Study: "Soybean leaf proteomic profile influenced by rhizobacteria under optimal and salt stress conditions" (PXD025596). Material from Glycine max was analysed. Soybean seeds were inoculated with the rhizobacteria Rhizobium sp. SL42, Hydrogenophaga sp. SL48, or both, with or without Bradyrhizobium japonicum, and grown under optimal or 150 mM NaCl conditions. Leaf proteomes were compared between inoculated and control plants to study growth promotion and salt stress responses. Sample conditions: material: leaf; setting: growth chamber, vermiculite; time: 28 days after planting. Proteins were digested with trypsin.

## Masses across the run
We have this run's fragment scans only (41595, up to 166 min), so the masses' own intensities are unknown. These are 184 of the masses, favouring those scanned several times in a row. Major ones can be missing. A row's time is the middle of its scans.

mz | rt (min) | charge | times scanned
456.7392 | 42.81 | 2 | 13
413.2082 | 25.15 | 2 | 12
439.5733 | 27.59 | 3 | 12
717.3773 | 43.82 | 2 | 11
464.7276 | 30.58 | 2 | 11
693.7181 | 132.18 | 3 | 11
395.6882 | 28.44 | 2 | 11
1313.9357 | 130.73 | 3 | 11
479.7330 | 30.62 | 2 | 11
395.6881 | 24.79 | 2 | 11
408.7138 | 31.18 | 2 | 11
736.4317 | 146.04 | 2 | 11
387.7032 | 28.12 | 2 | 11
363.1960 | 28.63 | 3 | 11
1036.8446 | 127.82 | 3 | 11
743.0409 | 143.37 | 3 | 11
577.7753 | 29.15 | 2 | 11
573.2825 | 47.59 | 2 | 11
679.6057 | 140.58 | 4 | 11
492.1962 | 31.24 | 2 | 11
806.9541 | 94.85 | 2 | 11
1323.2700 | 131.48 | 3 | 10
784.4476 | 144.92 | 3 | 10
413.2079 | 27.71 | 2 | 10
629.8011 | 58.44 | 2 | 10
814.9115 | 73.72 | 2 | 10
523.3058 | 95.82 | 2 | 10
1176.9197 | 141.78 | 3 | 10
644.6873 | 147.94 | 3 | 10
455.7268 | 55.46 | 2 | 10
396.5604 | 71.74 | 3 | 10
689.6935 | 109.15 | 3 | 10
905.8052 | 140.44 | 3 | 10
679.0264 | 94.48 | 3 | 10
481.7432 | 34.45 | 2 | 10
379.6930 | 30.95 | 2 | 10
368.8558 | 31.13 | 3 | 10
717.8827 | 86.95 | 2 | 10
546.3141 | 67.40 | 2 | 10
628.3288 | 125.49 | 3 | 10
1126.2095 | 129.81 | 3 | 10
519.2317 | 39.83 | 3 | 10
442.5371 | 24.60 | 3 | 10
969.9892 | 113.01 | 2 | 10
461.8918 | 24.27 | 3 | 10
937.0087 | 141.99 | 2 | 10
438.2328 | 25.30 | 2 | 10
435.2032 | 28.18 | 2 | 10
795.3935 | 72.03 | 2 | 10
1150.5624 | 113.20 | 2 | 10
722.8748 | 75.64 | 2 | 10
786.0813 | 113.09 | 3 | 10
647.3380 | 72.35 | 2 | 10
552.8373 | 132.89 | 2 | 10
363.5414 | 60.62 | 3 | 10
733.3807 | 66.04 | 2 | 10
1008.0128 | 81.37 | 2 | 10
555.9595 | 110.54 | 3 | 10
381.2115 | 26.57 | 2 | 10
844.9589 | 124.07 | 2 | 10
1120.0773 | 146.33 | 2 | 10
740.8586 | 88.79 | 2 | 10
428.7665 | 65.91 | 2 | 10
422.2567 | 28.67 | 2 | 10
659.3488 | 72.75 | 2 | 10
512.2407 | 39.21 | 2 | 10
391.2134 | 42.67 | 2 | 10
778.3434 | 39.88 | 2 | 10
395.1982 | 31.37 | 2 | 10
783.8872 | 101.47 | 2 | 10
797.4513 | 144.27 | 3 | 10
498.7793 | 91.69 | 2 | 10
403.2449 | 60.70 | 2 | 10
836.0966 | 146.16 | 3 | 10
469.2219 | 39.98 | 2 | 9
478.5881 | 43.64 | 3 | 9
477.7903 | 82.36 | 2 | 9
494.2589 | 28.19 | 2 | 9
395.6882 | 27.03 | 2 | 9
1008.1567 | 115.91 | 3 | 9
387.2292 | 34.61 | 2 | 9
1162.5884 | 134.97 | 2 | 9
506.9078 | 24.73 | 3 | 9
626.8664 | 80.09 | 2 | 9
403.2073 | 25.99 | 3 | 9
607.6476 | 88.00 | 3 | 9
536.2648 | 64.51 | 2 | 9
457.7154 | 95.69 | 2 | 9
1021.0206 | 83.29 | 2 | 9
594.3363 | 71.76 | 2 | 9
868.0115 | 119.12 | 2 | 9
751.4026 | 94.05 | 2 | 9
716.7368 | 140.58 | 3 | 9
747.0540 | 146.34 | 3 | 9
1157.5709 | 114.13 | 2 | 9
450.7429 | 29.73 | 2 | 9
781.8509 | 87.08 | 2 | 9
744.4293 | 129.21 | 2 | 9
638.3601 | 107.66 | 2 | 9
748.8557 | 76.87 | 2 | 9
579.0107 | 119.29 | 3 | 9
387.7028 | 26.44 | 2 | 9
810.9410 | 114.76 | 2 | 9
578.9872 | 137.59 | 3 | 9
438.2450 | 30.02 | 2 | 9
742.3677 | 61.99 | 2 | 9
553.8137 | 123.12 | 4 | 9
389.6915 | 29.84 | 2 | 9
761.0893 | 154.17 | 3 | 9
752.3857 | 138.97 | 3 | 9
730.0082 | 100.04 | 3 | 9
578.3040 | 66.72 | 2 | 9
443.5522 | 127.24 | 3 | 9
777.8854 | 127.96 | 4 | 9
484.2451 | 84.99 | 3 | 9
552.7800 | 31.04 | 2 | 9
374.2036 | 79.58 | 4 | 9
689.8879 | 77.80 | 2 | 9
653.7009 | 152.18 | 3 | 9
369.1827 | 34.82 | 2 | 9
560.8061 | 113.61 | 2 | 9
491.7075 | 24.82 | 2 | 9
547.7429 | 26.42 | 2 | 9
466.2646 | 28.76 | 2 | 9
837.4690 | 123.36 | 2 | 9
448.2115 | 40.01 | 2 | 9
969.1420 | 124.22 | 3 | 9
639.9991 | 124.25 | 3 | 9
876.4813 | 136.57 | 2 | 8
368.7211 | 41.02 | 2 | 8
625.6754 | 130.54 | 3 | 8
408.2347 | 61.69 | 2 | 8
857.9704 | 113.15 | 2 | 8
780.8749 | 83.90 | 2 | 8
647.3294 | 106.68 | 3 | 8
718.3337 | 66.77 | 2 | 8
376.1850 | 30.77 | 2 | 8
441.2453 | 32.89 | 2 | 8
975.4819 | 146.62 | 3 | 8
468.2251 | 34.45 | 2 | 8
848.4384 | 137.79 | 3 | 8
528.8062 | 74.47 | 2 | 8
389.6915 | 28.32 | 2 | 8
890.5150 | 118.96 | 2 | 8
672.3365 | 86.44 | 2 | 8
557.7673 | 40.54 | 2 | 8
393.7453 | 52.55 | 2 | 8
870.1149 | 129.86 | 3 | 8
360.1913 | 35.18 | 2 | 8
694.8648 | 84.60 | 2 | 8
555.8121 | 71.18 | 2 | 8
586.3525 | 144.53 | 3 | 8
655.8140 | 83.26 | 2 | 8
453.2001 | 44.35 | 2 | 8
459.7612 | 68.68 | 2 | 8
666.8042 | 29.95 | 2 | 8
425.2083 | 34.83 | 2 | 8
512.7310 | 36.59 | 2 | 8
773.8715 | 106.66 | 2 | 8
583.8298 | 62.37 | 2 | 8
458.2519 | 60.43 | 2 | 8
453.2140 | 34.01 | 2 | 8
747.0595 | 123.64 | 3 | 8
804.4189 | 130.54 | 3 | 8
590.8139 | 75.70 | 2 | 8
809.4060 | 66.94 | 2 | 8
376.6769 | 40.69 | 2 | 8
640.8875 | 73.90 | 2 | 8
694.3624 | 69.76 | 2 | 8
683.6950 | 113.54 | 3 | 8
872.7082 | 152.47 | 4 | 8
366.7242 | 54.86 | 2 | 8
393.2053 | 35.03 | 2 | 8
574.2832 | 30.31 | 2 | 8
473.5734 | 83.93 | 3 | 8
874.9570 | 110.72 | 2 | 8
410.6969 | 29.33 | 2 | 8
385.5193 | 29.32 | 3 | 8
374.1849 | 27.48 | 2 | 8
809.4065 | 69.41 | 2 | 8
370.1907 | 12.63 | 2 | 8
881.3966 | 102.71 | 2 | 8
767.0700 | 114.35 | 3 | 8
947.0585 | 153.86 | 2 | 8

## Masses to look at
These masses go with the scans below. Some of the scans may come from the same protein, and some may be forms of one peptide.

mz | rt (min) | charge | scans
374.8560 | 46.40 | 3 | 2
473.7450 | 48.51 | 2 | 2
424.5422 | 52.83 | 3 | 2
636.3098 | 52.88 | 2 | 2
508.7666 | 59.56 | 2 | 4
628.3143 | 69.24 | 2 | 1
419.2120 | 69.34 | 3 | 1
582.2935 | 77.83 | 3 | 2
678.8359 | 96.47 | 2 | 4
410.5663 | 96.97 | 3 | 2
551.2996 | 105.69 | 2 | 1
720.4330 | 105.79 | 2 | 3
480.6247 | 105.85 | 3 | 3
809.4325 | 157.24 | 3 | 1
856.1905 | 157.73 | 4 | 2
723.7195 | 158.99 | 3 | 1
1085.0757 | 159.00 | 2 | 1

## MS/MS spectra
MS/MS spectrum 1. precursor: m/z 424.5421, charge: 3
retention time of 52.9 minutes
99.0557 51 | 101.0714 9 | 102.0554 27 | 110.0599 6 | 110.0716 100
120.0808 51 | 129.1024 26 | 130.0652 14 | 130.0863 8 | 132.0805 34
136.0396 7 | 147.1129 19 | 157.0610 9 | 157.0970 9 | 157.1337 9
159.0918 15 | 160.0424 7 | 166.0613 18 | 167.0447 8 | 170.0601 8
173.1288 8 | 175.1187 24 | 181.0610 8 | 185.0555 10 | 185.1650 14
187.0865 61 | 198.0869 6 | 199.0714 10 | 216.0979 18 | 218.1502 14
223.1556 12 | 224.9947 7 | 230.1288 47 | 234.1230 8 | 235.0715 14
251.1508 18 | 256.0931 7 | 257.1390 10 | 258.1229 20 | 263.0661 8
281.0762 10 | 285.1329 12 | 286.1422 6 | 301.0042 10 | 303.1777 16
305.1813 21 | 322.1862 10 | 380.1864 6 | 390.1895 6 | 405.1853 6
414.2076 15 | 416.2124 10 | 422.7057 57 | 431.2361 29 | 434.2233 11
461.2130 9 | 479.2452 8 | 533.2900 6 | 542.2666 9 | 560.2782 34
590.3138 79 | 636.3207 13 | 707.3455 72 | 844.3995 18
Top candidate: NEAIHFEQQR (high, 99%)
Protein: ATP synthase subunit b, chloroplastic (atpF, Q2PMS9)
Matched peaks: 110.07 = immonium H | 707.35 = y5+ | 422.71 = y6++ | 120.08 = immonium F | 560.28 = y4+ | 431.24 = y3+ | 102.06 = immonium E | 175.12 = y1+ | 216.10 = a2+ | 844.40 = y6+ | 303.18 = y2+ | 414.21 = y3-NH3+ | 322.19 = int(AIH) | 101.07 = immonium Q | 542.27 = y4-H2O+ | 479.25 = y7++

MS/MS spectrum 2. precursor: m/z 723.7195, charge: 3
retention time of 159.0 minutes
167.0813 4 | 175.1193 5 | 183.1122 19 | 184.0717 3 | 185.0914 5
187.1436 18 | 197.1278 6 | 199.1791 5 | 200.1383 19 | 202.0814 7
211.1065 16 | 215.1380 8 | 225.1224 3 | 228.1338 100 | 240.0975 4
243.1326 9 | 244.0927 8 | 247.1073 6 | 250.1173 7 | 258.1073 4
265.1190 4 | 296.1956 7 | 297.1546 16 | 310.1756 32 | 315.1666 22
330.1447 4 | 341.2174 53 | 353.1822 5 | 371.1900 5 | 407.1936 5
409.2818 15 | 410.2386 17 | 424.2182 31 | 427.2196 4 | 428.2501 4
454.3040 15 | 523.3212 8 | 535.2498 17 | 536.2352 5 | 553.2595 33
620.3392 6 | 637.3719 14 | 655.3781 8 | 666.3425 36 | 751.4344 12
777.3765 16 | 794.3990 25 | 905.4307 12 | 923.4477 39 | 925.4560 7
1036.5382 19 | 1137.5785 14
Top candidate: LNLINSIYTTLEQLENYK (high, 99%)
Protein: ATP synthase subunit b, chloroplastic (atpF, Q2PMS9)
Matched peaks: 228.13 = b2+ | 341.22 = b3+ | 923.45 = y7+ | 666.34 = y5+ | 553.26 = y4+ | 310.18 = y2+ | 424.22 = y3+ | 794.40 = y6+ | 315.17 = int(INS) | 200.14 = a2+ | 1036.54 = y8+ | 187.14 = int(TL-CO) | 535.25 = y4-H2O+ | 211.11 = b2-NH3+ | 777.38 = y6-NH3+ | 297.15 = int(INS-H2O) | 454.30 = b4+ | 637.37 = b6-H2O+ | 1137.58 = y9+ | 905.43 = y7-H2O+ | 751.43 = b7-NH3+ | 243.13 = int(LE) | 215.14 = int(TL) | 655.38 = b6+ | 244.09 = int(EN) | 202.08 = int(NS) | 247.11 = int(YT-H2O) | 197.13 = int(TL-H2O) | 371.19 = int(LEQ) | 536.24 = y4-NH3+ | 353.18 = int(LEQ-H2O) | 407.19 = y3-NH3+ | 428.25 = int(LINS) | 258.11 = int(EQ) | 265.12 = int(YT) | 240.10 = int(EQ-H2O) | 184.07 = int(NS-H2O) | 225.12 = int(LE-H2O)

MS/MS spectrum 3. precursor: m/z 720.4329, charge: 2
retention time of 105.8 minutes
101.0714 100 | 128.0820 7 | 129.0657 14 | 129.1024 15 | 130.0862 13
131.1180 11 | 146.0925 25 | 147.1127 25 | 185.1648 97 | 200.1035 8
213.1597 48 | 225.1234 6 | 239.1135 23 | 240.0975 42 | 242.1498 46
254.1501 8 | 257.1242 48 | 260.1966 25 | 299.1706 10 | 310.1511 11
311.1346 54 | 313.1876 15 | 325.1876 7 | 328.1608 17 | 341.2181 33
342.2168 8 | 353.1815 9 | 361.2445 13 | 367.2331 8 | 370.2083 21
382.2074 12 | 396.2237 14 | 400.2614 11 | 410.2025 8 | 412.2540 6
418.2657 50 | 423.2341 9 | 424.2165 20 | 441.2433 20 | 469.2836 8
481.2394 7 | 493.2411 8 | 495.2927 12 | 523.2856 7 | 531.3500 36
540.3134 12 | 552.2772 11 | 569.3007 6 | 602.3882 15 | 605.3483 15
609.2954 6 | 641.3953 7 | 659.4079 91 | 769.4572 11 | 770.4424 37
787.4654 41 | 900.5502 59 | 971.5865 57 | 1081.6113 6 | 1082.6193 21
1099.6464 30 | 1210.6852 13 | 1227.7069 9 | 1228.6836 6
Top candidate: VLQQALQGALGTLK (high, 99%)
Protein: ATP synthase subunit b, chloroplastic (atpF, Q2PMS9)
Matched peaks: 101.07 = immonium Q | 185.16 = a2+ | 659.41 = y7+ | 900.55 = y9+ | 971.59 = y10+ | 418.27 = y4+ | 213.16 = b2+ | 257.12 = int(QQ) | 242.15 = int(LQ) | 787.47 = y8+ | 770.44 = y8-NH3+ | 531.35 = y5+ | 341.22 = b3+ | 1099.65 = y11+ | 147.11 = y1+ | 260.20 = y2+ | 1082.62 = y11-NH3+ | 370.21 = int(LQQ) | 441.24 = int(LQQA) | 328.16 = int(QQA) | 605.35 = y12-H2O++ | 129.10 = y1-H2O+ | 602.39 = y6+ | 313.19 = int(QAL) | 129.07 = int(GA) | 130.09 = y1-NH3+ | 1210.69 = y12-NH3+ | 361.24 = y3+ | 540.31 = b5+ | 769.46 = y8-H2O+ | 299.17 = int(LQG) | 1227.71 = y12+ | 200.10 = int(QA) | 523.29 = b5-NH3+ | 641.40 = y7-H2O+

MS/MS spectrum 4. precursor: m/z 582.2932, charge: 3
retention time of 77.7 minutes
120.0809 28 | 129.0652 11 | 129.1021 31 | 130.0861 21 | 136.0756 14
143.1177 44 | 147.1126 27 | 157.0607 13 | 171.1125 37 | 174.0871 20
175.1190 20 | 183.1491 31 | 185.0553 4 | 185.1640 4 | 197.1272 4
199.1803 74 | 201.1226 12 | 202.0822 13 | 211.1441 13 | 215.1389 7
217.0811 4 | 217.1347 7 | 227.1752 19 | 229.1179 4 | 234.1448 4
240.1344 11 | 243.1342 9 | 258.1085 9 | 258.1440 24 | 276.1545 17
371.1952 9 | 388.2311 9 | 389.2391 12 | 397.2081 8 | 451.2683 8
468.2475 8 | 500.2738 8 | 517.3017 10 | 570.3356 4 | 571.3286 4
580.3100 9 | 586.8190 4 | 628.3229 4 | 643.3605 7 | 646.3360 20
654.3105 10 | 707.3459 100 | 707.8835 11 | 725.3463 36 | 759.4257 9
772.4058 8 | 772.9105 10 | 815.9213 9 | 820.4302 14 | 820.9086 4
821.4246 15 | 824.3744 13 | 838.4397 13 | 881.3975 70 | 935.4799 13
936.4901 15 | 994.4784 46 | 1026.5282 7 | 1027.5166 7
Top candidate: NSEELREGAIEQLEK (high, 99%)
Protein: ATP synthase subunit b, chloroplastic (atpF, Q2PMS9)
Matched peaks: 129.10 = y1-H2O+ | 147.11 = y1+ | 258.14 = y2-H2O+ | 130.09 = y1-NH3+ | 174.09 = a2+ | 646.34 = y5+ | 276.15 = y2+ | 202.08 = b2+ | 389.24 = y3+ | 707.88 = y12++ | 772.91 = y13++ iso1 | 517.30 = y4+ | 371.20 = int(IEQ) | 759.43 = y6+ | 815.92 = y14++ | 258.11 = int(EGA) | 772.41 = y13++ | 500.27 = y4-NH3+ | 643.36 = y11++ | 586.82 = y10++ | 185.06 = b2-NH3+ | 628.32 = y5-H2O+

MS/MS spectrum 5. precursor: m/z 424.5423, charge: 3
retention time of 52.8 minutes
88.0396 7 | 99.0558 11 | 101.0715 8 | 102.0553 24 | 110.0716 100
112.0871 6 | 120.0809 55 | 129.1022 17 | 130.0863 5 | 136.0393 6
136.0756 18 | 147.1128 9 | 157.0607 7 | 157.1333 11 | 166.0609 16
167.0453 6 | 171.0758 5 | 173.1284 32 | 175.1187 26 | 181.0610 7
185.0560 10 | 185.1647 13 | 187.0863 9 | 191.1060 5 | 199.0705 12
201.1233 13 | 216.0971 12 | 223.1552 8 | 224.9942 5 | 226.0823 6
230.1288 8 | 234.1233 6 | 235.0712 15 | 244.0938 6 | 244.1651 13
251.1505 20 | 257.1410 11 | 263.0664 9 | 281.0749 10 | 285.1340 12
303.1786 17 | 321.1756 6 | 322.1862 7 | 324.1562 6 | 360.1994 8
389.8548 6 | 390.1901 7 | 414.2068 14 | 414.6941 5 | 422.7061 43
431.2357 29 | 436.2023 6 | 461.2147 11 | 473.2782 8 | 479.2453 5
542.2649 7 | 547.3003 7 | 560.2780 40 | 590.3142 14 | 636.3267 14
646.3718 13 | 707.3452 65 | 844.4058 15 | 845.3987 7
The same precursor as scan 1 and at about the same time. The peaks in common include scan 1's y1+, y2+, y3+, y4+, y5+, y6+, y6++ and y7++.
Top candidate: NEAIHFEQQR (high, 99%)
Protein: ATP synthase subunit b, chloroplastic (atpF, Q2PMS9)
Matched peaks: 110.07 = immonium H | 707.35 = y5+ | 120.08 = immonium F | 422.71 = y6++ | 560.28 = y4+ | 431.24 = y3+ | 175.12 = y1+ | 102.06 = immonium E | 251.15 = int(IH) | 303.18 = y2+ | 844.41 = y6+ | 414.21 = y3-NH3+ | 216.10 = a2+ | 285.13 = int(HF) | 257.14 = int(HF-CO) | 223.16 = int(IH-CO) | 101.07 = immonium Q | 542.26 = y4-H2O+ | 322.19 = int(AIH) | 226.08 = b2-H2O+ | 112.09 = immonium R-NH3 | 244.09 = b2+ | 479.25 = y7++

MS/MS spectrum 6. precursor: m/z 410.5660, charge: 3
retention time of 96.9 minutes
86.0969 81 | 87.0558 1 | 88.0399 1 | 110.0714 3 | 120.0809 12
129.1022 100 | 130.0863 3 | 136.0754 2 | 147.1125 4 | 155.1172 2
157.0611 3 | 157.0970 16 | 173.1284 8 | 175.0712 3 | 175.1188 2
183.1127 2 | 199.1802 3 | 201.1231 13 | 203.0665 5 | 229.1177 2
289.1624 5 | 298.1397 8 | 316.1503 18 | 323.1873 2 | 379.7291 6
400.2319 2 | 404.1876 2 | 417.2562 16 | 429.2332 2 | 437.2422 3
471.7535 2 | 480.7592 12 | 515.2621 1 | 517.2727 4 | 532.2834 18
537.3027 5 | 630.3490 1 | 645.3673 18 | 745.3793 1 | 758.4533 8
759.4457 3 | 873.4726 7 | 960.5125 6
Top candidate: GVLSDLLDNRK (high, 99%)
Protein: ATP synthase subunit b, chloroplastic (atpF, Q2PMS9)
Matched peaks: 129.10 = a2+ | 86.10 = immonium L/I | 645.37 = y5+ | 532.28 = y4+ | 316.15 = int(LSD) | 417.26 = y3+ | 157.10 = b2+ | 201.12 = int(LS) | 480.76 = y8++ | 173.13 = int(LS-CO) | 298.14 = int(LSD-H2O) | 758.45 = y6+ | 873.47 = y7+ | 960.51 = y8+ | 379.73 = y6++ | 203.07 = int(SD) | 537.30 = y9++ | 147.11 = y1+ | 130.09 = y1-NH3+ | 437.24 = y7++ | 175.07 = int(SD-CO) | 429.23 = int(LSDL) | 400.23 = y3-NH3+ | 229.12 = int(DL) | 183.11 = int(LS-H2O) | 323.19 = y5++ | 471.75 = y8-H2O++ | 88.04 = immonium D | 515.26 = y4-NH3+ | 87.06 = immonium N

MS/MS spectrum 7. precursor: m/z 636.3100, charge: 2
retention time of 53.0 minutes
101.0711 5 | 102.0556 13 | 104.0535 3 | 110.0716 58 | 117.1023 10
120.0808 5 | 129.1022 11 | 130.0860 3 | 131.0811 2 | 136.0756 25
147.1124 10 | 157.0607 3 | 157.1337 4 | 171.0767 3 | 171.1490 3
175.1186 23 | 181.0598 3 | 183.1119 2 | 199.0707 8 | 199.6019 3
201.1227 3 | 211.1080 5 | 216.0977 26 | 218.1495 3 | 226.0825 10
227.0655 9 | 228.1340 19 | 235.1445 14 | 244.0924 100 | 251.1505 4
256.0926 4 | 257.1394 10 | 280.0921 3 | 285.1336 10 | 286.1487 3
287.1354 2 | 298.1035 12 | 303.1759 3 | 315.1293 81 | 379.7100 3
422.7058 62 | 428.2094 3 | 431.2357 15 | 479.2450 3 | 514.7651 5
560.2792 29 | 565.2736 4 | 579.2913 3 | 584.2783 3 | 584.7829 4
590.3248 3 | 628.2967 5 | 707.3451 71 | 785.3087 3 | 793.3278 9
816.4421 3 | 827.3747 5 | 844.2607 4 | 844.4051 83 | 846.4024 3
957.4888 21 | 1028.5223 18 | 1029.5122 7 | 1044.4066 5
The same neutral mass as scan 5, at another charge and at about the same time. The peaks in common include scan 5's y1+, y2+, y3+, y4+, y5+, y6+, y6++ and y7++.
Top candidate: NEAIHFEQQR (high, 99%)
Protein: ATP synthase subunit b, chloroplastic (atpF, Q2PMS9)
Matched peaks: 244.09 = b2+ | 844.41 = y6+ | 315.13 = b3+ | 707.35 = y5+ | 422.71 = y6++ | 110.07 = immonium H | 560.28 = y4+ | 216.10 = a2+ | 175.12 = y1+ | 957.49 = y7+ | 1028.52 = y8+ | 431.24 = y3+ | 102.06 = immonium E | 298.10 = b3-NH3+ | 226.08 = b2-H2O+ | 285.13 = int(HF) | 257.14 = int(HF-CO) | 227.07 = b2-NH3+ | 514.77 = y8++ | 827.37 = y6-NH3+ | 101.07 = immonium Q | 120.08 = immonium F | 565.27 = b5+ | 251.15 = int(IH) | 479.25 = y7++ | 303.18 = y2+ | 428.21 = b4+ | 579.29 = y9++ | 286.15 = y2-NH3+ | 287.14 = a3+

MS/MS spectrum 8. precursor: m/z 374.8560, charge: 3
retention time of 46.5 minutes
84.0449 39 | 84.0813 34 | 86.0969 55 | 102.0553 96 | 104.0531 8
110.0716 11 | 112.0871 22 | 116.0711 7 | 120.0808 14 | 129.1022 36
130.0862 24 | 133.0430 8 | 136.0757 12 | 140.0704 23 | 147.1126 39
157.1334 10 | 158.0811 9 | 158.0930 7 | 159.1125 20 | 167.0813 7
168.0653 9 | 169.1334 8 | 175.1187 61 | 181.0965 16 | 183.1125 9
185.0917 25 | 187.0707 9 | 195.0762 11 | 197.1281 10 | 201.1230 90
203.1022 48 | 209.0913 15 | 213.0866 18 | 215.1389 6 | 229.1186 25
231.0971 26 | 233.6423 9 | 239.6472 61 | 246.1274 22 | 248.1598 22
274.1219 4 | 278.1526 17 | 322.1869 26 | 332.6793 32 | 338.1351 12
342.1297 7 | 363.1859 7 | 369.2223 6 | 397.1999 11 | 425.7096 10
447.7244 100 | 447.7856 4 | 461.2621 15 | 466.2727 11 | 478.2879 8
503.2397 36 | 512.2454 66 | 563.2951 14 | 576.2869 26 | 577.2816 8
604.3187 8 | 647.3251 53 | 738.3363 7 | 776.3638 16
Top candidate: VETEADRFR (high, 99%)
Protein: ATP synthase subunit b, chloroplastic (atpF, Q2PMS9)
Matched peaks: 447.72 = y7++ | 102.06 = immonium E | 201.12 = a2+ | 512.25 = y8++ | 175.12 = y1+ | 239.65 = y3++ | 647.33 = y5-NH3+ | 203.10 = int(ET-CO) | 84.04 = immonium E-H2O | 503.24 = y8-H2O++ | 332.68 = y5++ | 576.29 = y4-NH3+ | 322.19 = y2+ | 231.10 = int(ET) | 229.12 = b2+ | 112.09 = immonium R-NH3 | 213.09 = int(ET-H2O) | 776.36 = y6-NH3+ | 461.26 = y3-NH3+ | 120.08 = immonium F | 397.20 = y6++ | 187.07 = int(AD) | 478.29 = y3+ | 158.09 = y1-NH3+

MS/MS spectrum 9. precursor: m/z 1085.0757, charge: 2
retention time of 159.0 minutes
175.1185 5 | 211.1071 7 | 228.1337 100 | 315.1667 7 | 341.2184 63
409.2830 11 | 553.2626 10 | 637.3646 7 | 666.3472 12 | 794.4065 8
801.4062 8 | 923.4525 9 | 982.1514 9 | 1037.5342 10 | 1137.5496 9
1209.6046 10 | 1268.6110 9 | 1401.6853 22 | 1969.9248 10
Same neutral mass as scan 2, in a different charge state and at about the same time. Shared peaks include scan 2's b2+, b3+, y4+, y5+, y6+ and y7+.
Top candidate: LNLINSIYTTLEQLENYK (fairly high, 90%)
Protein: ATP synthase subunit b, chloroplastic (atpF, Q2PMS9)
Matched peaks: 228.13 = b2+ | 341.22 = b3+ | 1401.69 = y11+ | 666.35 = y5+ | 553.26 = y4+ | 923.45 = y7+ | 794.41 = y6+ | 801.41 = y13++ | 637.36 = b6-H2O+ | 211.11 = b2-NH3+ | 315.17 = int(INS)

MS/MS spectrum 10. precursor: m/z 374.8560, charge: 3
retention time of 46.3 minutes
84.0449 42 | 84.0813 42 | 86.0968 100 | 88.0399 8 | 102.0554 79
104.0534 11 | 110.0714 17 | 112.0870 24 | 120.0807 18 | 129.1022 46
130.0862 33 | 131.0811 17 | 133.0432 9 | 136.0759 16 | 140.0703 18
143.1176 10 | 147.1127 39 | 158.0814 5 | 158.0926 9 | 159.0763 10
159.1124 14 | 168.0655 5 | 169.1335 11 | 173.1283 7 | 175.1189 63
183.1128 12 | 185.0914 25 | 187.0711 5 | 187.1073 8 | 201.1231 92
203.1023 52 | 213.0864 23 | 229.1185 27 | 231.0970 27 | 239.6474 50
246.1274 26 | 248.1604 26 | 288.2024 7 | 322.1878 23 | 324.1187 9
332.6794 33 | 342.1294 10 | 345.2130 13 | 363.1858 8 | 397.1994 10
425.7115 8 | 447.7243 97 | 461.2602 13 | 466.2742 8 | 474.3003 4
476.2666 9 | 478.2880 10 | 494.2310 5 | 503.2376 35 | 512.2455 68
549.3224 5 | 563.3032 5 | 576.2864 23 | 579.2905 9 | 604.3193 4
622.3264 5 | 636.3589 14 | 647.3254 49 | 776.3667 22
Same precursor as scan 8 and at about the same time. Shared peaks include that scan's y1+, y2+, y3+, y3++, y5++, y6++, y7++ and y8++.
Top candidate: VETEADRFR (high, 99%)
Protein: ATP synthase subunit b, chloroplastic (atpF, Q2PMS9)
Matched peaks: 447.72 = y7++ | 201.12 = a2+ | 102.06 = immonium E | 512.25 = y8++ | 175.12 = y1+ | 203.10 = int(ET-CO) | 239.65 = y3++ | 647.33 = y5-NH3+ | 84.04 = immonium E-H2O | 503.24 = y8-H2O++ | 332.68 = y5++ | 231.10 = int(ET) | 229.12 = b2+ | 112.09 = immonium R-NH3 | 213.09 = int(ET-H2O) | 322.19 = y2+ | 576.29 = y4-NH3+ | 776.37 = y6-NH3+ | 120.08 = immonium F | 461.26 = y3-NH3+ | 159.08 = int(AD-CO) | 397.20 = y6++ | 478.29 = y3+ | 158.09 = y1-NH3+ | 88.04 = immonium D | 187.07 = int(AD)

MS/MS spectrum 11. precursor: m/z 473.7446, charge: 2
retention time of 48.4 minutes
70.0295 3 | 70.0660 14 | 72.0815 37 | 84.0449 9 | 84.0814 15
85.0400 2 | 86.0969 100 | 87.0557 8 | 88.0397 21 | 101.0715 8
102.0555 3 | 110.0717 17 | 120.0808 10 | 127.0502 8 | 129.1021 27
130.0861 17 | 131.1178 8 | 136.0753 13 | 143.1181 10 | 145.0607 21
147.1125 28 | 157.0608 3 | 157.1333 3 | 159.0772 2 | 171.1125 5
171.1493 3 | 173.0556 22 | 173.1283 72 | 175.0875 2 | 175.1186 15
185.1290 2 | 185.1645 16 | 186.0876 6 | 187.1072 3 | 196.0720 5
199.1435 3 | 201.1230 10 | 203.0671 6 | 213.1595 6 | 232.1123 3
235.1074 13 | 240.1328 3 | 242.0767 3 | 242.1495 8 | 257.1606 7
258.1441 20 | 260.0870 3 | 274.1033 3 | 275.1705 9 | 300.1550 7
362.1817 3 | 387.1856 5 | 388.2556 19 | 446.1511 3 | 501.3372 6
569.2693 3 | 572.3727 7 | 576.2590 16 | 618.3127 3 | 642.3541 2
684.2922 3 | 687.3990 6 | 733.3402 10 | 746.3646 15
Top candidate: DGSDAILQK (high, 99%)
Protein: X8 domain-containing protein (LOC100500078, A0A0R0JQA9)
Matched peaks: 86.10 = immonium L/I | 147.11 = y1+ | 129.10 = y1-H2O+ | 173.06 = b2+ | 88.04 = a1+ | 145.06 = a2+ | 258.14 = y2-NH3+ | 388.26 = y3+ | 130.09 = y1-NH3+ | 84.08 = immonium K-NH3 | 275.17 = y2+ | 84.04 = immonium Q-NH3 | 101.07 = immonium Q | 300.16 = int(DAI) | 257.16 = y2-H2O+ | 572.37 = y5+ | 501.34 = y4+ | 687.40 = y6+ | 387.19 = int(SDAI) | 260.09 = b3+ | 242.08 = b3-H2O+ | 274.10 = int(SDA) | 446.15 = b5+

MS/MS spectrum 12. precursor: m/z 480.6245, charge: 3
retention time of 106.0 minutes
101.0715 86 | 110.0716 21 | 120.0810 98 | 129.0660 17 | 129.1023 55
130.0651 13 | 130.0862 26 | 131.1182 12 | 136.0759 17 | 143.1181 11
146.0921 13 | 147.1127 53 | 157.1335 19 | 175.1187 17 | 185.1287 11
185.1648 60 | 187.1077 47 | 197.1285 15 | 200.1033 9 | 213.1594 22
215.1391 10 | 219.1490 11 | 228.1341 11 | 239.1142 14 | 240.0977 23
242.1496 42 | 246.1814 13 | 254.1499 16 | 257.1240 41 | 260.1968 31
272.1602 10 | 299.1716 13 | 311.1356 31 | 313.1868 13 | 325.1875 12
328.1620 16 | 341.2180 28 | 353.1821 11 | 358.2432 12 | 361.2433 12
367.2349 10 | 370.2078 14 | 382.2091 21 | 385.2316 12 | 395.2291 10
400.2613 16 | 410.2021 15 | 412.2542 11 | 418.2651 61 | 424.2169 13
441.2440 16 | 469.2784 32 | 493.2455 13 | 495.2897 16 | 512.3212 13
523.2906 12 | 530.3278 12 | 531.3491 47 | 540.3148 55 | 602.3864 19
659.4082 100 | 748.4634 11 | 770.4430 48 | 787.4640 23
Same neutral mass as scan 3, at another charge and at about the same time. The peaks in common include that scan's y1+, y2+, y3+, y4+, y5+, y6+, y7+ and y8+.
Top candidate: VLQQALQGALGTLK (high, 99%)
Protein: ATP synthase subunit b, chloroplastic (atpF, Q2PMS9)
Matched peaks: 659.41 = y7+ | 101.07 = immonium Q | 418.27 = y4+ | 185.16 = a2+ | 129.10 = y1-H2O+ | 540.31 = b5+ | 147.11 = y1+ | 770.44 = y8-NH3+ | 531.35 = y5+ | 242.15 = int(LQ) | 257.12 = int(QQ) | 469.28 = b4+ | 260.20 = y2+ | 341.22 = b3+ | 130.09 = y1-NH3+ | 787.46 = y8+ | 213.16 = b2+ | 602.39 = y6+ | 157.13 = int(AL-CO) | 129.07 = int(GA) | 254.15 = int(LGT-H2O) | 328.16 = int(QQA) | 441.24 = int(LQQA) | 197.13 = int(TL-H2O) | 370.21 = int(LQQ) | 313.19 = int(QAL) | 512.32 = a5+ | 299.17 = int(LQG) | 385.23 = y8-H2O++ | 523.29 = b5-NH3+ | 361.24 = y3+ | 185.13 = int(AL) | 272.16 = int(LGT) | 215.14 = int(TL) | 200.10 = int(QA)

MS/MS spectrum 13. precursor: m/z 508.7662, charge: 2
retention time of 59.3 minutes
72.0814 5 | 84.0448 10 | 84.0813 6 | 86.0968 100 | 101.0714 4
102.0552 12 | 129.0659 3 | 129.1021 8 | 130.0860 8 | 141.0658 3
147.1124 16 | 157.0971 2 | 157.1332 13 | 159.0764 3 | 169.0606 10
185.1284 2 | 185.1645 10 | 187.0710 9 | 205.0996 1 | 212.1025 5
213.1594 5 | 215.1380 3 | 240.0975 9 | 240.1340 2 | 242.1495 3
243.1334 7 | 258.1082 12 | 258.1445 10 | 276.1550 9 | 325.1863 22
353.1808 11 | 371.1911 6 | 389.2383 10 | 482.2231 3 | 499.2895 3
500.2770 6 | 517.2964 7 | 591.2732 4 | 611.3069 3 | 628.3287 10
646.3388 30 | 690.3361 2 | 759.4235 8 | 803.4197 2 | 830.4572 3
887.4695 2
Against scan 4, the neutral mass is about 728.34 Da lighter. Recurring here: scan 4's y1+, y2+, y3+, y4+, y5+ and y6+.
Top candidate: EGAIEQLEK (high, 99%)
Protein: ATP synthase subunit b, chloroplastic (atpF, Q2PMS9)
Matched peaks: 86.10 = immonium L/I | 646.34 = y5+ | 147.11 = y1+ | 157.13 = int(AI-CO) | 102.06 = a1+ | 258.11 = b3+ | 353.18 = b4-H2O+ | 258.14 = y2-H2O+ | 169.06 = b2-H2O+ | 628.33 = y5-H2O+ | 84.04 = immonium E-H2O | 389.24 = y3+ | 276.16 = y2+ | 187.07 = b2+ | 240.10 = b3-H2O+ | 130.09 = y1-NH3+ | 129.10 = y1-H2O+ | 759.42 = y6+ | 517.30 = y4+ | 243.13 = int(IE) | 371.19 = b4+ | 84.08 = immonium K-NH3 | 101.07 = immonium Q | 830.46 = y7+ | 499.29 = y4-H2O+ | 159.08 = a2+ | 215.14 = int(IE-CO) | 482.22 = b5-H2O+ | 242.15 = int(QL) | 129.07 = int(GA) | 185.13 = int(AI)

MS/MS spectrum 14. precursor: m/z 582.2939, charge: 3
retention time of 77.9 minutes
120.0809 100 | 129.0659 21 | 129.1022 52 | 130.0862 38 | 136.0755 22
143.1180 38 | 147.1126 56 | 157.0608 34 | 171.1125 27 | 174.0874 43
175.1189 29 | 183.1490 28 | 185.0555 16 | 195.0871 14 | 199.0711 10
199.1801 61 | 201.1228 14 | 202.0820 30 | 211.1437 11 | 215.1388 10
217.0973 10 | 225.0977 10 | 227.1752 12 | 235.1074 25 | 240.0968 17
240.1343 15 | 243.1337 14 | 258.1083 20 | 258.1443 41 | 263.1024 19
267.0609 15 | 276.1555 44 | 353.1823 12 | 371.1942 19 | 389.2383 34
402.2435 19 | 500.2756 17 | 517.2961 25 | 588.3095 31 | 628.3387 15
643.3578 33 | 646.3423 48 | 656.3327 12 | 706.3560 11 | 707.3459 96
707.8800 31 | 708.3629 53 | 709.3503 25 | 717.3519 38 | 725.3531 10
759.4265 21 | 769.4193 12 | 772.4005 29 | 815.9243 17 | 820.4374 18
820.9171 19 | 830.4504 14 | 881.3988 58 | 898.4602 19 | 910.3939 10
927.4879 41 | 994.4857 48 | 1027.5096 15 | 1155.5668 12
Same precursor as scan 4 and at about the same time. Recurring here: that scan's y3+, y4+, y5+, y6+, y11++, y12++, y13++ and y14++.
Top candidate: NSEELREGAIEQLEK (high, 99%)
Protein: ATP synthase subunit b, chloroplastic (atpF, Q2PMS9)
Matched peaks: 147.11 = y1+ | 129.10 = y1-H2O+ | 646.34 = y5+ | 276.16 = y2+ | 174.09 = a2+ | 258.14 = y2-H2O+ | 130.09 = y1-NH3+ | 389.24 = y3+ | 643.36 = y11++ | 707.88 = y12++ | 202.08 = b2+ | 772.40 = y13++ | 517.30 = y4+ | 759.43 = y6+ | 258.11 = int(EGA) | 371.19 = int(IEQ) | 240.10 = int(EGA-H2O) | 815.92 = y14++ | 500.28 = y4-NH3+ | 185.06 = b2-NH3+ | 353.18 = int(IEQ-H2O)

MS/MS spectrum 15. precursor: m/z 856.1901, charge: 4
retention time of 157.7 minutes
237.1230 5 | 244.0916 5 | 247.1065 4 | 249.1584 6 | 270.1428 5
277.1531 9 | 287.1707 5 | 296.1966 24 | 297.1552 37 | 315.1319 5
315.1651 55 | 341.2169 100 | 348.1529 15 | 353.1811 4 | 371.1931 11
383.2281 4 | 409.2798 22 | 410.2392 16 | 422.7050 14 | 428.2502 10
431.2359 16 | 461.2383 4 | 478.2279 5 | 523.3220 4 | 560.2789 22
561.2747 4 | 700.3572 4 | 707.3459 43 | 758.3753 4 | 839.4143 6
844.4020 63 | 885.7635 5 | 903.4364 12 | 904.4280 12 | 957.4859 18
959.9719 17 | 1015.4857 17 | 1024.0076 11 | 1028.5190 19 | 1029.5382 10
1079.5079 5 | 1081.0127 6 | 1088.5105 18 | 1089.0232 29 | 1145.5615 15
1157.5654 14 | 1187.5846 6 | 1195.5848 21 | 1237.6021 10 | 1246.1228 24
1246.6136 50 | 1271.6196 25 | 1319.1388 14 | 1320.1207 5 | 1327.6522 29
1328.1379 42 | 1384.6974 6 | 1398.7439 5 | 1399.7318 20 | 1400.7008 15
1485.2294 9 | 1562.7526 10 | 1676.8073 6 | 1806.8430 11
Against scan 2, the neutral mass is about 1252.59 Da heavier. The peaks in common include scan 2's b3+. Moved by the same mass: scan 2's y2+ to 1562.75 (y12+ here), y3+ to 1676.81 (y13+ here).
Top candidate: LNLINSIYTTLEQLENYKNEAIHFEQQR (high, 99%)
Protein: ATP synthase subunit b, chloroplastic (atpF, Q2PMS9)
Matched peaks: 341.22 = b3+ | 844.40 = y6+ | 315.17 = int(INS) | 1246.61 = y20++ iso1 | 707.35 = y5+ | 297.16 = int(INS-H2O) | 1327.65 = y21++ | 1271.62 = y10+ | 1246.12 = y20++ | 560.28 = y4+ | 1195.58 = y19++ | 1028.52 = y8+ | 957.49 = y7+ | 1088.51 = y17++ | 1015.49 = y16-NH3++ | 959.97 = y15++ | 431.24 = y3+ | 1319.14 = y21-NH3++ | 1157.57 = y9+ | 422.71 = y6++ | 903.44 = y14++ | 1024.01 = y16++ | 371.19 = int(LEQ) | 428.25 = int(LINS) | 1237.60 = y20-NH3++ | 1562.75 = y12+ | 277.15 = int(IY) | 249.16 = int(IY-CO) | 1676.81 = y13+ | 478.23 = int(NSIY) | 244.09 = int(EN) | 1079.51 = y17-H2O++ | 315.13 = int(NEA) | 700.36 = y11++ | 353.18 = int(LEQ-H2O)

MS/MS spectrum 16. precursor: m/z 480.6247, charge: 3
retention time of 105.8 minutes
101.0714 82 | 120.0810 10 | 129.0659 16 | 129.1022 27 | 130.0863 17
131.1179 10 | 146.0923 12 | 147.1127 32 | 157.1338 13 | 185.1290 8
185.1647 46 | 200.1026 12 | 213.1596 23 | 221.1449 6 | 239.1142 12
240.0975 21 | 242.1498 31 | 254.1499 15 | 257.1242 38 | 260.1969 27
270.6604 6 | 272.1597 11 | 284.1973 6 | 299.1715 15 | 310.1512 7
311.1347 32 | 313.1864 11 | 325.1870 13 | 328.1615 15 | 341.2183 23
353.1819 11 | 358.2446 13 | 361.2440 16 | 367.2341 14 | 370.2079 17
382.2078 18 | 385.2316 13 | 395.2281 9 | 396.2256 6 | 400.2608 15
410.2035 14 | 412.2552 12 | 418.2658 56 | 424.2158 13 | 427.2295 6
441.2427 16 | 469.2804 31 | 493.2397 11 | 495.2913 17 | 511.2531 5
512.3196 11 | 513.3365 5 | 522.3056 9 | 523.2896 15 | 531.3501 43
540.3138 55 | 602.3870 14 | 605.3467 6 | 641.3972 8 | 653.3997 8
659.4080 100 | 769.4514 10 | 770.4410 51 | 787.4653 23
Same precursor as scan 12 and at about the same time. Recurring here: scan 12's y1+, y2+, y3+, y4+, y5+, y6+, y7+ and y8+.
Top candidate: VLQQALQGALGTLK (high, 99%)
Protein: ATP synthase subunit b, chloroplastic (atpF, Q2PMS9)
Matched peaks: 659.41 = y7+ | 101.07 = immonium Q | 418.27 = y4+ | 540.31 = b5+ | 770.44 = y8-NH3+ | 185.16 = a2+ | 531.35 = y5+ | 257.12 = int(QQ) | 147.11 = y1+ | 469.28 = b4+ | 242.15 = int(LQ) | 129.10 = y1-H2O+ | 260.20 = y2+ | 787.47 = y8+ | 341.22 = b3+ | 213.16 = b2+ | 370.21 = int(LQQ) | 130.09 = y1-NH3+ | 361.24 = y3+ | 441.24 = int(LQQA) | 129.07 = int(GA) | 328.16 = int(QQA) | 254.15 = int(LGT-H2O) | 523.29 = b5-NH3+ | 299.17 = int(LQG) | 602.39 = y6+ | 157.13 = int(AL-CO) | 385.23 = y8-H2O++ | 200.10 = int(QA) | 313.19 = int(QAL) | 272.16 = int(LGT) | 512.32 = a5+ | 769.45 = y8-H2O+ | 522.31 = b5-H2O+ | 185.13 = int(AL) | 653.40 = b6+ | 641.40 = y7-H2O+ | 605.35 = y12-H2O++ | 513.34 = y5-H2O+

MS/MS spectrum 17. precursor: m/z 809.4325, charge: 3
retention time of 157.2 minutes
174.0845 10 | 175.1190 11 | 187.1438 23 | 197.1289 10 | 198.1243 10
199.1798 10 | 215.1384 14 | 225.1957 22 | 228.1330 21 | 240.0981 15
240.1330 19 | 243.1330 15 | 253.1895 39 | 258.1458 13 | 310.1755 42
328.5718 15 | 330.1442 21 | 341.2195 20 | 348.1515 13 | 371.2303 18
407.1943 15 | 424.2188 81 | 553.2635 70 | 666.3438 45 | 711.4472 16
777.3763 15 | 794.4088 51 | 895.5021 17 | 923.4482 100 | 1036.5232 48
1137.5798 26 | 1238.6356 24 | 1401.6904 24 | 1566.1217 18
Relative to scan 9, the neutral mass is about 257.14 Da heavier. Shared peaks include scan 9's y4+, y5+, y6+, y7+ and y11+.
Top candidate: EKLNLINSIYTTLEQLENYK (high, 99%)
Protein: ATP synthase subunit b, chloroplastic (atpF, Q2PMS9)
Matched peaks: 923.45 = y7+ | 424.22 = y3+ | 553.26 = y4+ | 794.41 = y6+ | 1036.52 = y8+ | 666.34 = y5+ | 310.18 = y2+ | 1137.58 = y9+ | 1238.64 = y10+ | 1401.69 = y11+ | 187.14 = int(TL-CO) | 228.13 = int(LN) | 341.22 = int(LNL) | 240.13 = b2-H2O+ | 371.23 = b3+ | 895.50 = b8-NH3+ | 711.45 = b6+ | 407.19 = y3-NH3+ | 777.38 = y6-NH3+ | 243.13 = int(LE) | 215.14 = int(TL) | 258.15 = b2+ | 197.13 = int(TL-H2O)

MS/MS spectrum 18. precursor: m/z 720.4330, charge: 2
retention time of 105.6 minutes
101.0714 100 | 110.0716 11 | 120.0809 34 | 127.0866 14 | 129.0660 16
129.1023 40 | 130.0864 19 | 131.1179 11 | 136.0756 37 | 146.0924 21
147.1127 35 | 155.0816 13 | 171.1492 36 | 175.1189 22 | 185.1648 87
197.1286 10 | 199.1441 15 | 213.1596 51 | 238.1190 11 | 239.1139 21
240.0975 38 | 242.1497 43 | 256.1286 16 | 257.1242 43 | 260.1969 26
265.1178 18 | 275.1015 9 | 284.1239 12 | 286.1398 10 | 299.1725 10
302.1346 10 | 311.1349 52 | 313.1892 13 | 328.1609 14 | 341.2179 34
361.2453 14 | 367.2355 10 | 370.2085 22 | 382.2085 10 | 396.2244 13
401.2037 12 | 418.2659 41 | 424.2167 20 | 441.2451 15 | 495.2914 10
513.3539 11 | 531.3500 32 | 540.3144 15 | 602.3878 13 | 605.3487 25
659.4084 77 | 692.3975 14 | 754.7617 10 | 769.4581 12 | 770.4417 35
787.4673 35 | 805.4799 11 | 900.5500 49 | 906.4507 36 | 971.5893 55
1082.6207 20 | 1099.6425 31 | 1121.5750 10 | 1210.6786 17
Same precursor as scan 3 and at about the same time. Recurring here: that scan's y4+, y5+, y6+, y7+, y8+, y9+, y10+ and y11+.
Top candidate: VLQQALQGALGTLK (high, 99%)
Protein: ATP synthase subunit b, chloroplastic (atpF, Q2PMS9)
Matched peaks: 101.07 = immonium Q | 185.16 = a2+ | 659.41 = y7+ | 971.59 = y10+ | 213.16 = b2+ | 900.55 = y9+ | 257.12 = int(QQ) | 242.15 = int(LQ) | 418.27 = y4+ | 129.10 = y1-H2O+ | 787.47 = y8+ | 147.11 = y1+ | 770.44 = y8-NH3+ | 341.22 = b3+ | 531.35 = y5+ | 1099.64 = y11+ | 260.20 = y2+ | 605.35 = y12-H2O++ | 370.21 = int(LQQ) | 1082.62 = y11-NH3+ | 130.09 = y1-NH3+ | 1210.68 = y12-NH3+ | 129.07 = int(GA) | 441.25 = int(LQQA) | 540.31 = b5+ | 328.16 = int(QQA) | 361.25 = y3+ | 602.39 = y6+ | 313.19 = int(QAL) | 769.46 = y8-H2O+ | 299.17 = int(LQG)

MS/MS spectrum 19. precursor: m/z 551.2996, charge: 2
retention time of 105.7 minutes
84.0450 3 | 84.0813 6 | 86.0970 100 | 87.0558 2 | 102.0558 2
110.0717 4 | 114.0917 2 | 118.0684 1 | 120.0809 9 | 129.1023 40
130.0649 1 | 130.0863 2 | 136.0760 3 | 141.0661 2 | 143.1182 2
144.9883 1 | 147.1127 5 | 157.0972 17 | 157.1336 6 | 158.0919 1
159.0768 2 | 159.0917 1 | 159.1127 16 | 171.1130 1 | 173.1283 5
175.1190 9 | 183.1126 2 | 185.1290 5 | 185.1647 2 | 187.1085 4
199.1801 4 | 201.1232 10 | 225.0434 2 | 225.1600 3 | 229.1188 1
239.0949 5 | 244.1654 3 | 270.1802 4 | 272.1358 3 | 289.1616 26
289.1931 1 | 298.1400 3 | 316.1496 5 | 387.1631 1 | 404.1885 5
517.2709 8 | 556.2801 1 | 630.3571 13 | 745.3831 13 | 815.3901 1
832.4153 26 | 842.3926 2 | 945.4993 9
Compared with scan 6, the neutral mass is about 128.09 Da lighter. Recurring here: that scan's b2+. Moved by the same mass: that scan's y3+ to 289.16 (y2+ here), y4+ to 404.19 (y3+ here), y5+ to 517.27 (y4+ here), y6+ to 630.36 (y5+ here), y7+ to 745.38 (y6+ here).
Top candidate: GVLSDLLDNR (high, 99%)
Protein: ATP synthase subunit b, chloroplastic (atpF, Q2PMS9)
Matched peaks: 86.10 = immonium L/I | 129.10 = a2+ | 832.42 = y7+ | 289.16 = y2+ | 157.10 = b2+ | 630.36 = y5+ | 745.38 = y6+ | 201.12 = int(LS) | 945.50 = y8+ | 175.12 = y1+ | 517.27 = y4+ | 404.19 = y3+ | 173.13 = int(LS-CO) | 316.15 = int(LSD) | 270.18 = b3+ | 272.14 = y2-NH3+ | 298.14 = int(LSD-H2O) | 87.06 = immonium N | 183.11 = int(LS-H2O) | 229.12 = int(DL) | 387.16 = y3-NH3+ | 815.39 = y7-NH3+ | 158.09 = y1-NH3+

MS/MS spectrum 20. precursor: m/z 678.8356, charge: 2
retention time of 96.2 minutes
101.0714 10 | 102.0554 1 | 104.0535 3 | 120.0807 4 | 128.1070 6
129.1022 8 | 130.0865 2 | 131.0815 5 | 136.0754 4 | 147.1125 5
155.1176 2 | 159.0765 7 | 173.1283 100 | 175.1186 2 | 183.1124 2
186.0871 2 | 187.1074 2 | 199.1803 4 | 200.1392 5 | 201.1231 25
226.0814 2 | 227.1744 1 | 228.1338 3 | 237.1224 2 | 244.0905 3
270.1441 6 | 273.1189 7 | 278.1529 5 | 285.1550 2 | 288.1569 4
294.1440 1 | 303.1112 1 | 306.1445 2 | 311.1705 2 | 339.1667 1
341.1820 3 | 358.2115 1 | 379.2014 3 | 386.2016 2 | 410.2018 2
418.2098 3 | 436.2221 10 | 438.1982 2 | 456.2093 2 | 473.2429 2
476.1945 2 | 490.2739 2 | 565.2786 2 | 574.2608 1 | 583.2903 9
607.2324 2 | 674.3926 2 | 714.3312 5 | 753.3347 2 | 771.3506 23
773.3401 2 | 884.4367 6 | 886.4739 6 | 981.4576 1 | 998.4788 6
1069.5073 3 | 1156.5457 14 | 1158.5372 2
Top candidate: TVSANIGMFGTMK (high, 99%)
Protein: ATP synthase subunit b, chloroplastic (atpF, Q2PMS9)
Matched peaks: 173.13 = a2+ | 201.12 = b2+ | 771.35 = y7+ | 1156.55 = y11+ | 436.22 = y4+ | 583.29 = y5+ | 129.10 = y1-H2O+ | 273.12 = int(SAN) | 159.08 = int(SA) | 998.48 = y9+ | 884.44 = y8+ | 270.14 = b3-H2O+ | 131.08 = int(SA-CO) | 278.15 = y2+ | 200.14 = int(NI-CO) | 147.11 = y1+ | 714.33 = y6+ | 120.08 = immonium F | 288.16 = b3+ | 418.21 = y4-H2O+ | 104.05 = immonium M | 379.20 = y3+ | 1069.51 = y10+ | 341.18 = b4-H2O+ | 228.13 = int(NI) | 130.09 = y1-NH3+ | 753.33 = y7-H2O+ | 186.09 = int(AN) | 386.20 = int(SANI) | 187.11 = int(VS) | 306.14 = int(FGT) | 565.28 = y5-H2O+ | 456.21 = b5-NH3+ | 285.16 = int(NIG) | 183.11 = b2-H2O+ | 981.46 = y9-NH3+

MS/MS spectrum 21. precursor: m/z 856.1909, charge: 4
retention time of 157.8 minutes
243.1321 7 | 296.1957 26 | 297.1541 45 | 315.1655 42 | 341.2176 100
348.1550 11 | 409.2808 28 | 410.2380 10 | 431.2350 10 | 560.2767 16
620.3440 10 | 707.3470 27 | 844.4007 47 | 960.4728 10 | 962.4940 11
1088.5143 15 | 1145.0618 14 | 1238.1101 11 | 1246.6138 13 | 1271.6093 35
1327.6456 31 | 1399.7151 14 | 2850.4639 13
The same precursor as scan 15 and at about the same time. Recurring here: that scan's b3+, y3+, y4+, y5+, y6+, y10+, y17++ and y21++.
Top candidate: LNLINSIYTTLEQLENYKNEAIHFEQQR (fairly high, 90%)
Protein: ATP synthase subunit b, chloroplastic (atpF, Q2PMS9)
Matched peaks: 341.22 = b3+ | 844.40 = y6+ | 297.15 = int(INS-H2O) | 315.17 = int(INS) | 1271.61 = y10+ | 1327.65 = y21++ | 707.35 = y5+ | 560.28 = y4+ | 1088.51 = y17++ | 1399.72 = y11+ | 1145.06 = y18++ | 431.24 = y3+ | 243.13 = int(LE)

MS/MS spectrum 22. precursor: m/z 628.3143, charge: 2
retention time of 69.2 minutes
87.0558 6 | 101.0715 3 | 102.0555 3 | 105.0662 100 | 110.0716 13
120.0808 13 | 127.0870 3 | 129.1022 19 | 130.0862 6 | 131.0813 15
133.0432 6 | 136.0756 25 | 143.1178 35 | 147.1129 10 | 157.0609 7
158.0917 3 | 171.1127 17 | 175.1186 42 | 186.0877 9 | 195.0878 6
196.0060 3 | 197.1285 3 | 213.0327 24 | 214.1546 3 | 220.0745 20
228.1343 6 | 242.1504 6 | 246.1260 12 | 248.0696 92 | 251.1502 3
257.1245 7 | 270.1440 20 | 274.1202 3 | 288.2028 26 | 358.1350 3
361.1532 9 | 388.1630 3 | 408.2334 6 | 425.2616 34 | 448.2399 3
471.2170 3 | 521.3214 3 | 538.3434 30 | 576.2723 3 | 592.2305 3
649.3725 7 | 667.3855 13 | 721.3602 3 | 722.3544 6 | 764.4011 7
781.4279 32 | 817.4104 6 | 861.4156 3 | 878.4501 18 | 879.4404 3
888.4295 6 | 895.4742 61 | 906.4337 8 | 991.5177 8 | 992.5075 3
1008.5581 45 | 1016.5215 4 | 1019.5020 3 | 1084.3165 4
Top candidate: SC[+57.0215]LNNELHLR (high, 99%)
Protein: ATP synthase subunit b, chloroplastic (atpF, Q2PMS9)
Matched peaks: 248.07 = b2+ | 895.47 = y7+ | 1008.56 = y8+ | 175.12 = y1+ | 425.26 = y3+ | 781.43 = y6+ | 538.34 = y4+ | 288.20 = y2+ | 220.07 = a2+ | 878.45 = y7-NH3+ | 110.07 = immonium H | 667.39 = y5+ | 246.13 = int(C[+57.0215]L-CO) | 361.15 = b3+ | 764.40 = y6-NH3+ | 649.37 = y5-H2O+ | 228.13 = int(LN) | 133.04 = immonium C(cam) | 87.06 = immonium N | 408.23 = y3-NH3+ | 521.32 = y4-NH3+ | 251.15 = int(LH) | 158.09 = y1-NH3+ | 448.24 = y7++ | 102.06 = immonium E | 274.12 = int(C[+57.0215]L) | 358.14 = int(NNE) | 388.16 = int(C[+57.0215]LN) | 471.22 = int(LNNE)

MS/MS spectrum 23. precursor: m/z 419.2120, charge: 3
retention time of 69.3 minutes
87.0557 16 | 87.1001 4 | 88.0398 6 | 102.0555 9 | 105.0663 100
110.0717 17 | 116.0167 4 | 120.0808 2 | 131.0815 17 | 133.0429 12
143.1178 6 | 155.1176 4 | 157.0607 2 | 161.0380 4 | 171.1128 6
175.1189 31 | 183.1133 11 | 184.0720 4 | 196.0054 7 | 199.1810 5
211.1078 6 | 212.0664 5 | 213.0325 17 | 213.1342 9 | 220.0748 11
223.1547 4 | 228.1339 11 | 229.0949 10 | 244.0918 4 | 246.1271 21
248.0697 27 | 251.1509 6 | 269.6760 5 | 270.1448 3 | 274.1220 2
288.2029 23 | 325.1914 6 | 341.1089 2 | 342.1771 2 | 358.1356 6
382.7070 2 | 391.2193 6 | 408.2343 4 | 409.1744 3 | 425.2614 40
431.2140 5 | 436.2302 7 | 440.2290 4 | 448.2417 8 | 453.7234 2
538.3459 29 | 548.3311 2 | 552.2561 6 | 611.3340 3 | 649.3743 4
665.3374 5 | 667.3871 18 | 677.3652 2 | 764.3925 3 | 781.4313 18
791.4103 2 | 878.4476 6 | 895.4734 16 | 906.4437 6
Same neutral mass as scan 22, at another charge and at about the same time. The peaks in common include that scan's y1+, y2+, y3+, y4+, y5+, y6+, y7+ and y7++.
Top candidate: SC[+57.0215]LNNELHLR (high, 99%)
Protein: ATP synthase subunit b, chloroplastic (atpF, Q2PMS9)
Matched peaks: 425.26 = y3+ | 175.12 = y1+ | 538.35 = y4+ | 248.07 = b2+ | 288.20 = y2+ | 246.13 = int(C[+57.0215]L-CO) | 667.39 = y5+ | 781.43 = y6+ | 110.07 = immonium H | 87.06 = immonium N | 895.47 = y7+ | 133.04 = immonium C(cam) | 220.07 = a2+ | 228.13 = int(LN) | 229.09 = int(NN) | 102.06 = immonium E | 213.13 = y3++ | 448.24 = y7++ | 878.45 = y7-NH3+ | 325.19 = y5-H2O++ | 251.15 = int(LH) | 358.14 = int(NNE) | 391.22 = y6++ | 269.68 = y4++ | 244.09 = int(NE) | 649.37 = y5-H2O+ | 408.23 = y3-NH3+ | 223.15 = int(LH-CO) | 274.12 = int(C[+57.0215]L) | 342.18 = int(LNN) | 382.71 = y6-NH3++

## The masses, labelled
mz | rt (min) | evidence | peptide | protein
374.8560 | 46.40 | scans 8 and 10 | VETEADRFR | atpF
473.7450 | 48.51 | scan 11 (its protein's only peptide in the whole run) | DGSDAILQK | X8 domain-containing protein (A0A0R0JQA9) (rests on one peptide)
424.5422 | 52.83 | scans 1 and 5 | NEAIHFEQQR | atpF
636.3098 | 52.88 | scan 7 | NEAIHFEQQR | atpF
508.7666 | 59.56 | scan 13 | EGAIEQLEK | atpF
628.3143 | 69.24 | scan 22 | SC[+57.0215]LNNELHLR | atpF
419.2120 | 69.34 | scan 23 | SC[+57.0215]LNNELHLR | atpF
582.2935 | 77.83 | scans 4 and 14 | NSEELREGAIEQLEK | atpF
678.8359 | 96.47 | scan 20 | TVSANIGMFGTMK | atpF
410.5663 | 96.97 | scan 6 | GVLSDLLDNRK | atpF
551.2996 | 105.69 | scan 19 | GVLSDLLDNR | atpF
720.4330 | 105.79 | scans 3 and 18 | VLQQALQGALGTLK | atpF
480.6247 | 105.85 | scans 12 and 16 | VLQQALQGALGTLK | atpF
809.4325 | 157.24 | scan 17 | EKLNLINSIYTTLEQLENYK | atpF
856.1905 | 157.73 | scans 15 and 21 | LNLINSIYTTLEQLENYKNEAIHFEQQR | atpF
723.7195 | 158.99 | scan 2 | LNLINSIYTTLEQLENYK | atpF
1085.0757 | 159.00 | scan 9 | LNLINSIYTTLEQLENYK | atpF

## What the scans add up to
- Scans 1, 2, 3, 4, 5, 6, 7, 8, 9, 10, 12, 13, 14, 15, 16, 17, 18, 19, 20, 21, 22 and 23: 12 peptides of ATP synthase subunit b, chloroplastic (atpF, Q2PMS9). These scans cover residues 47-57, 66-80, 88-96, 106-135 and 144-180 of its 185 residues.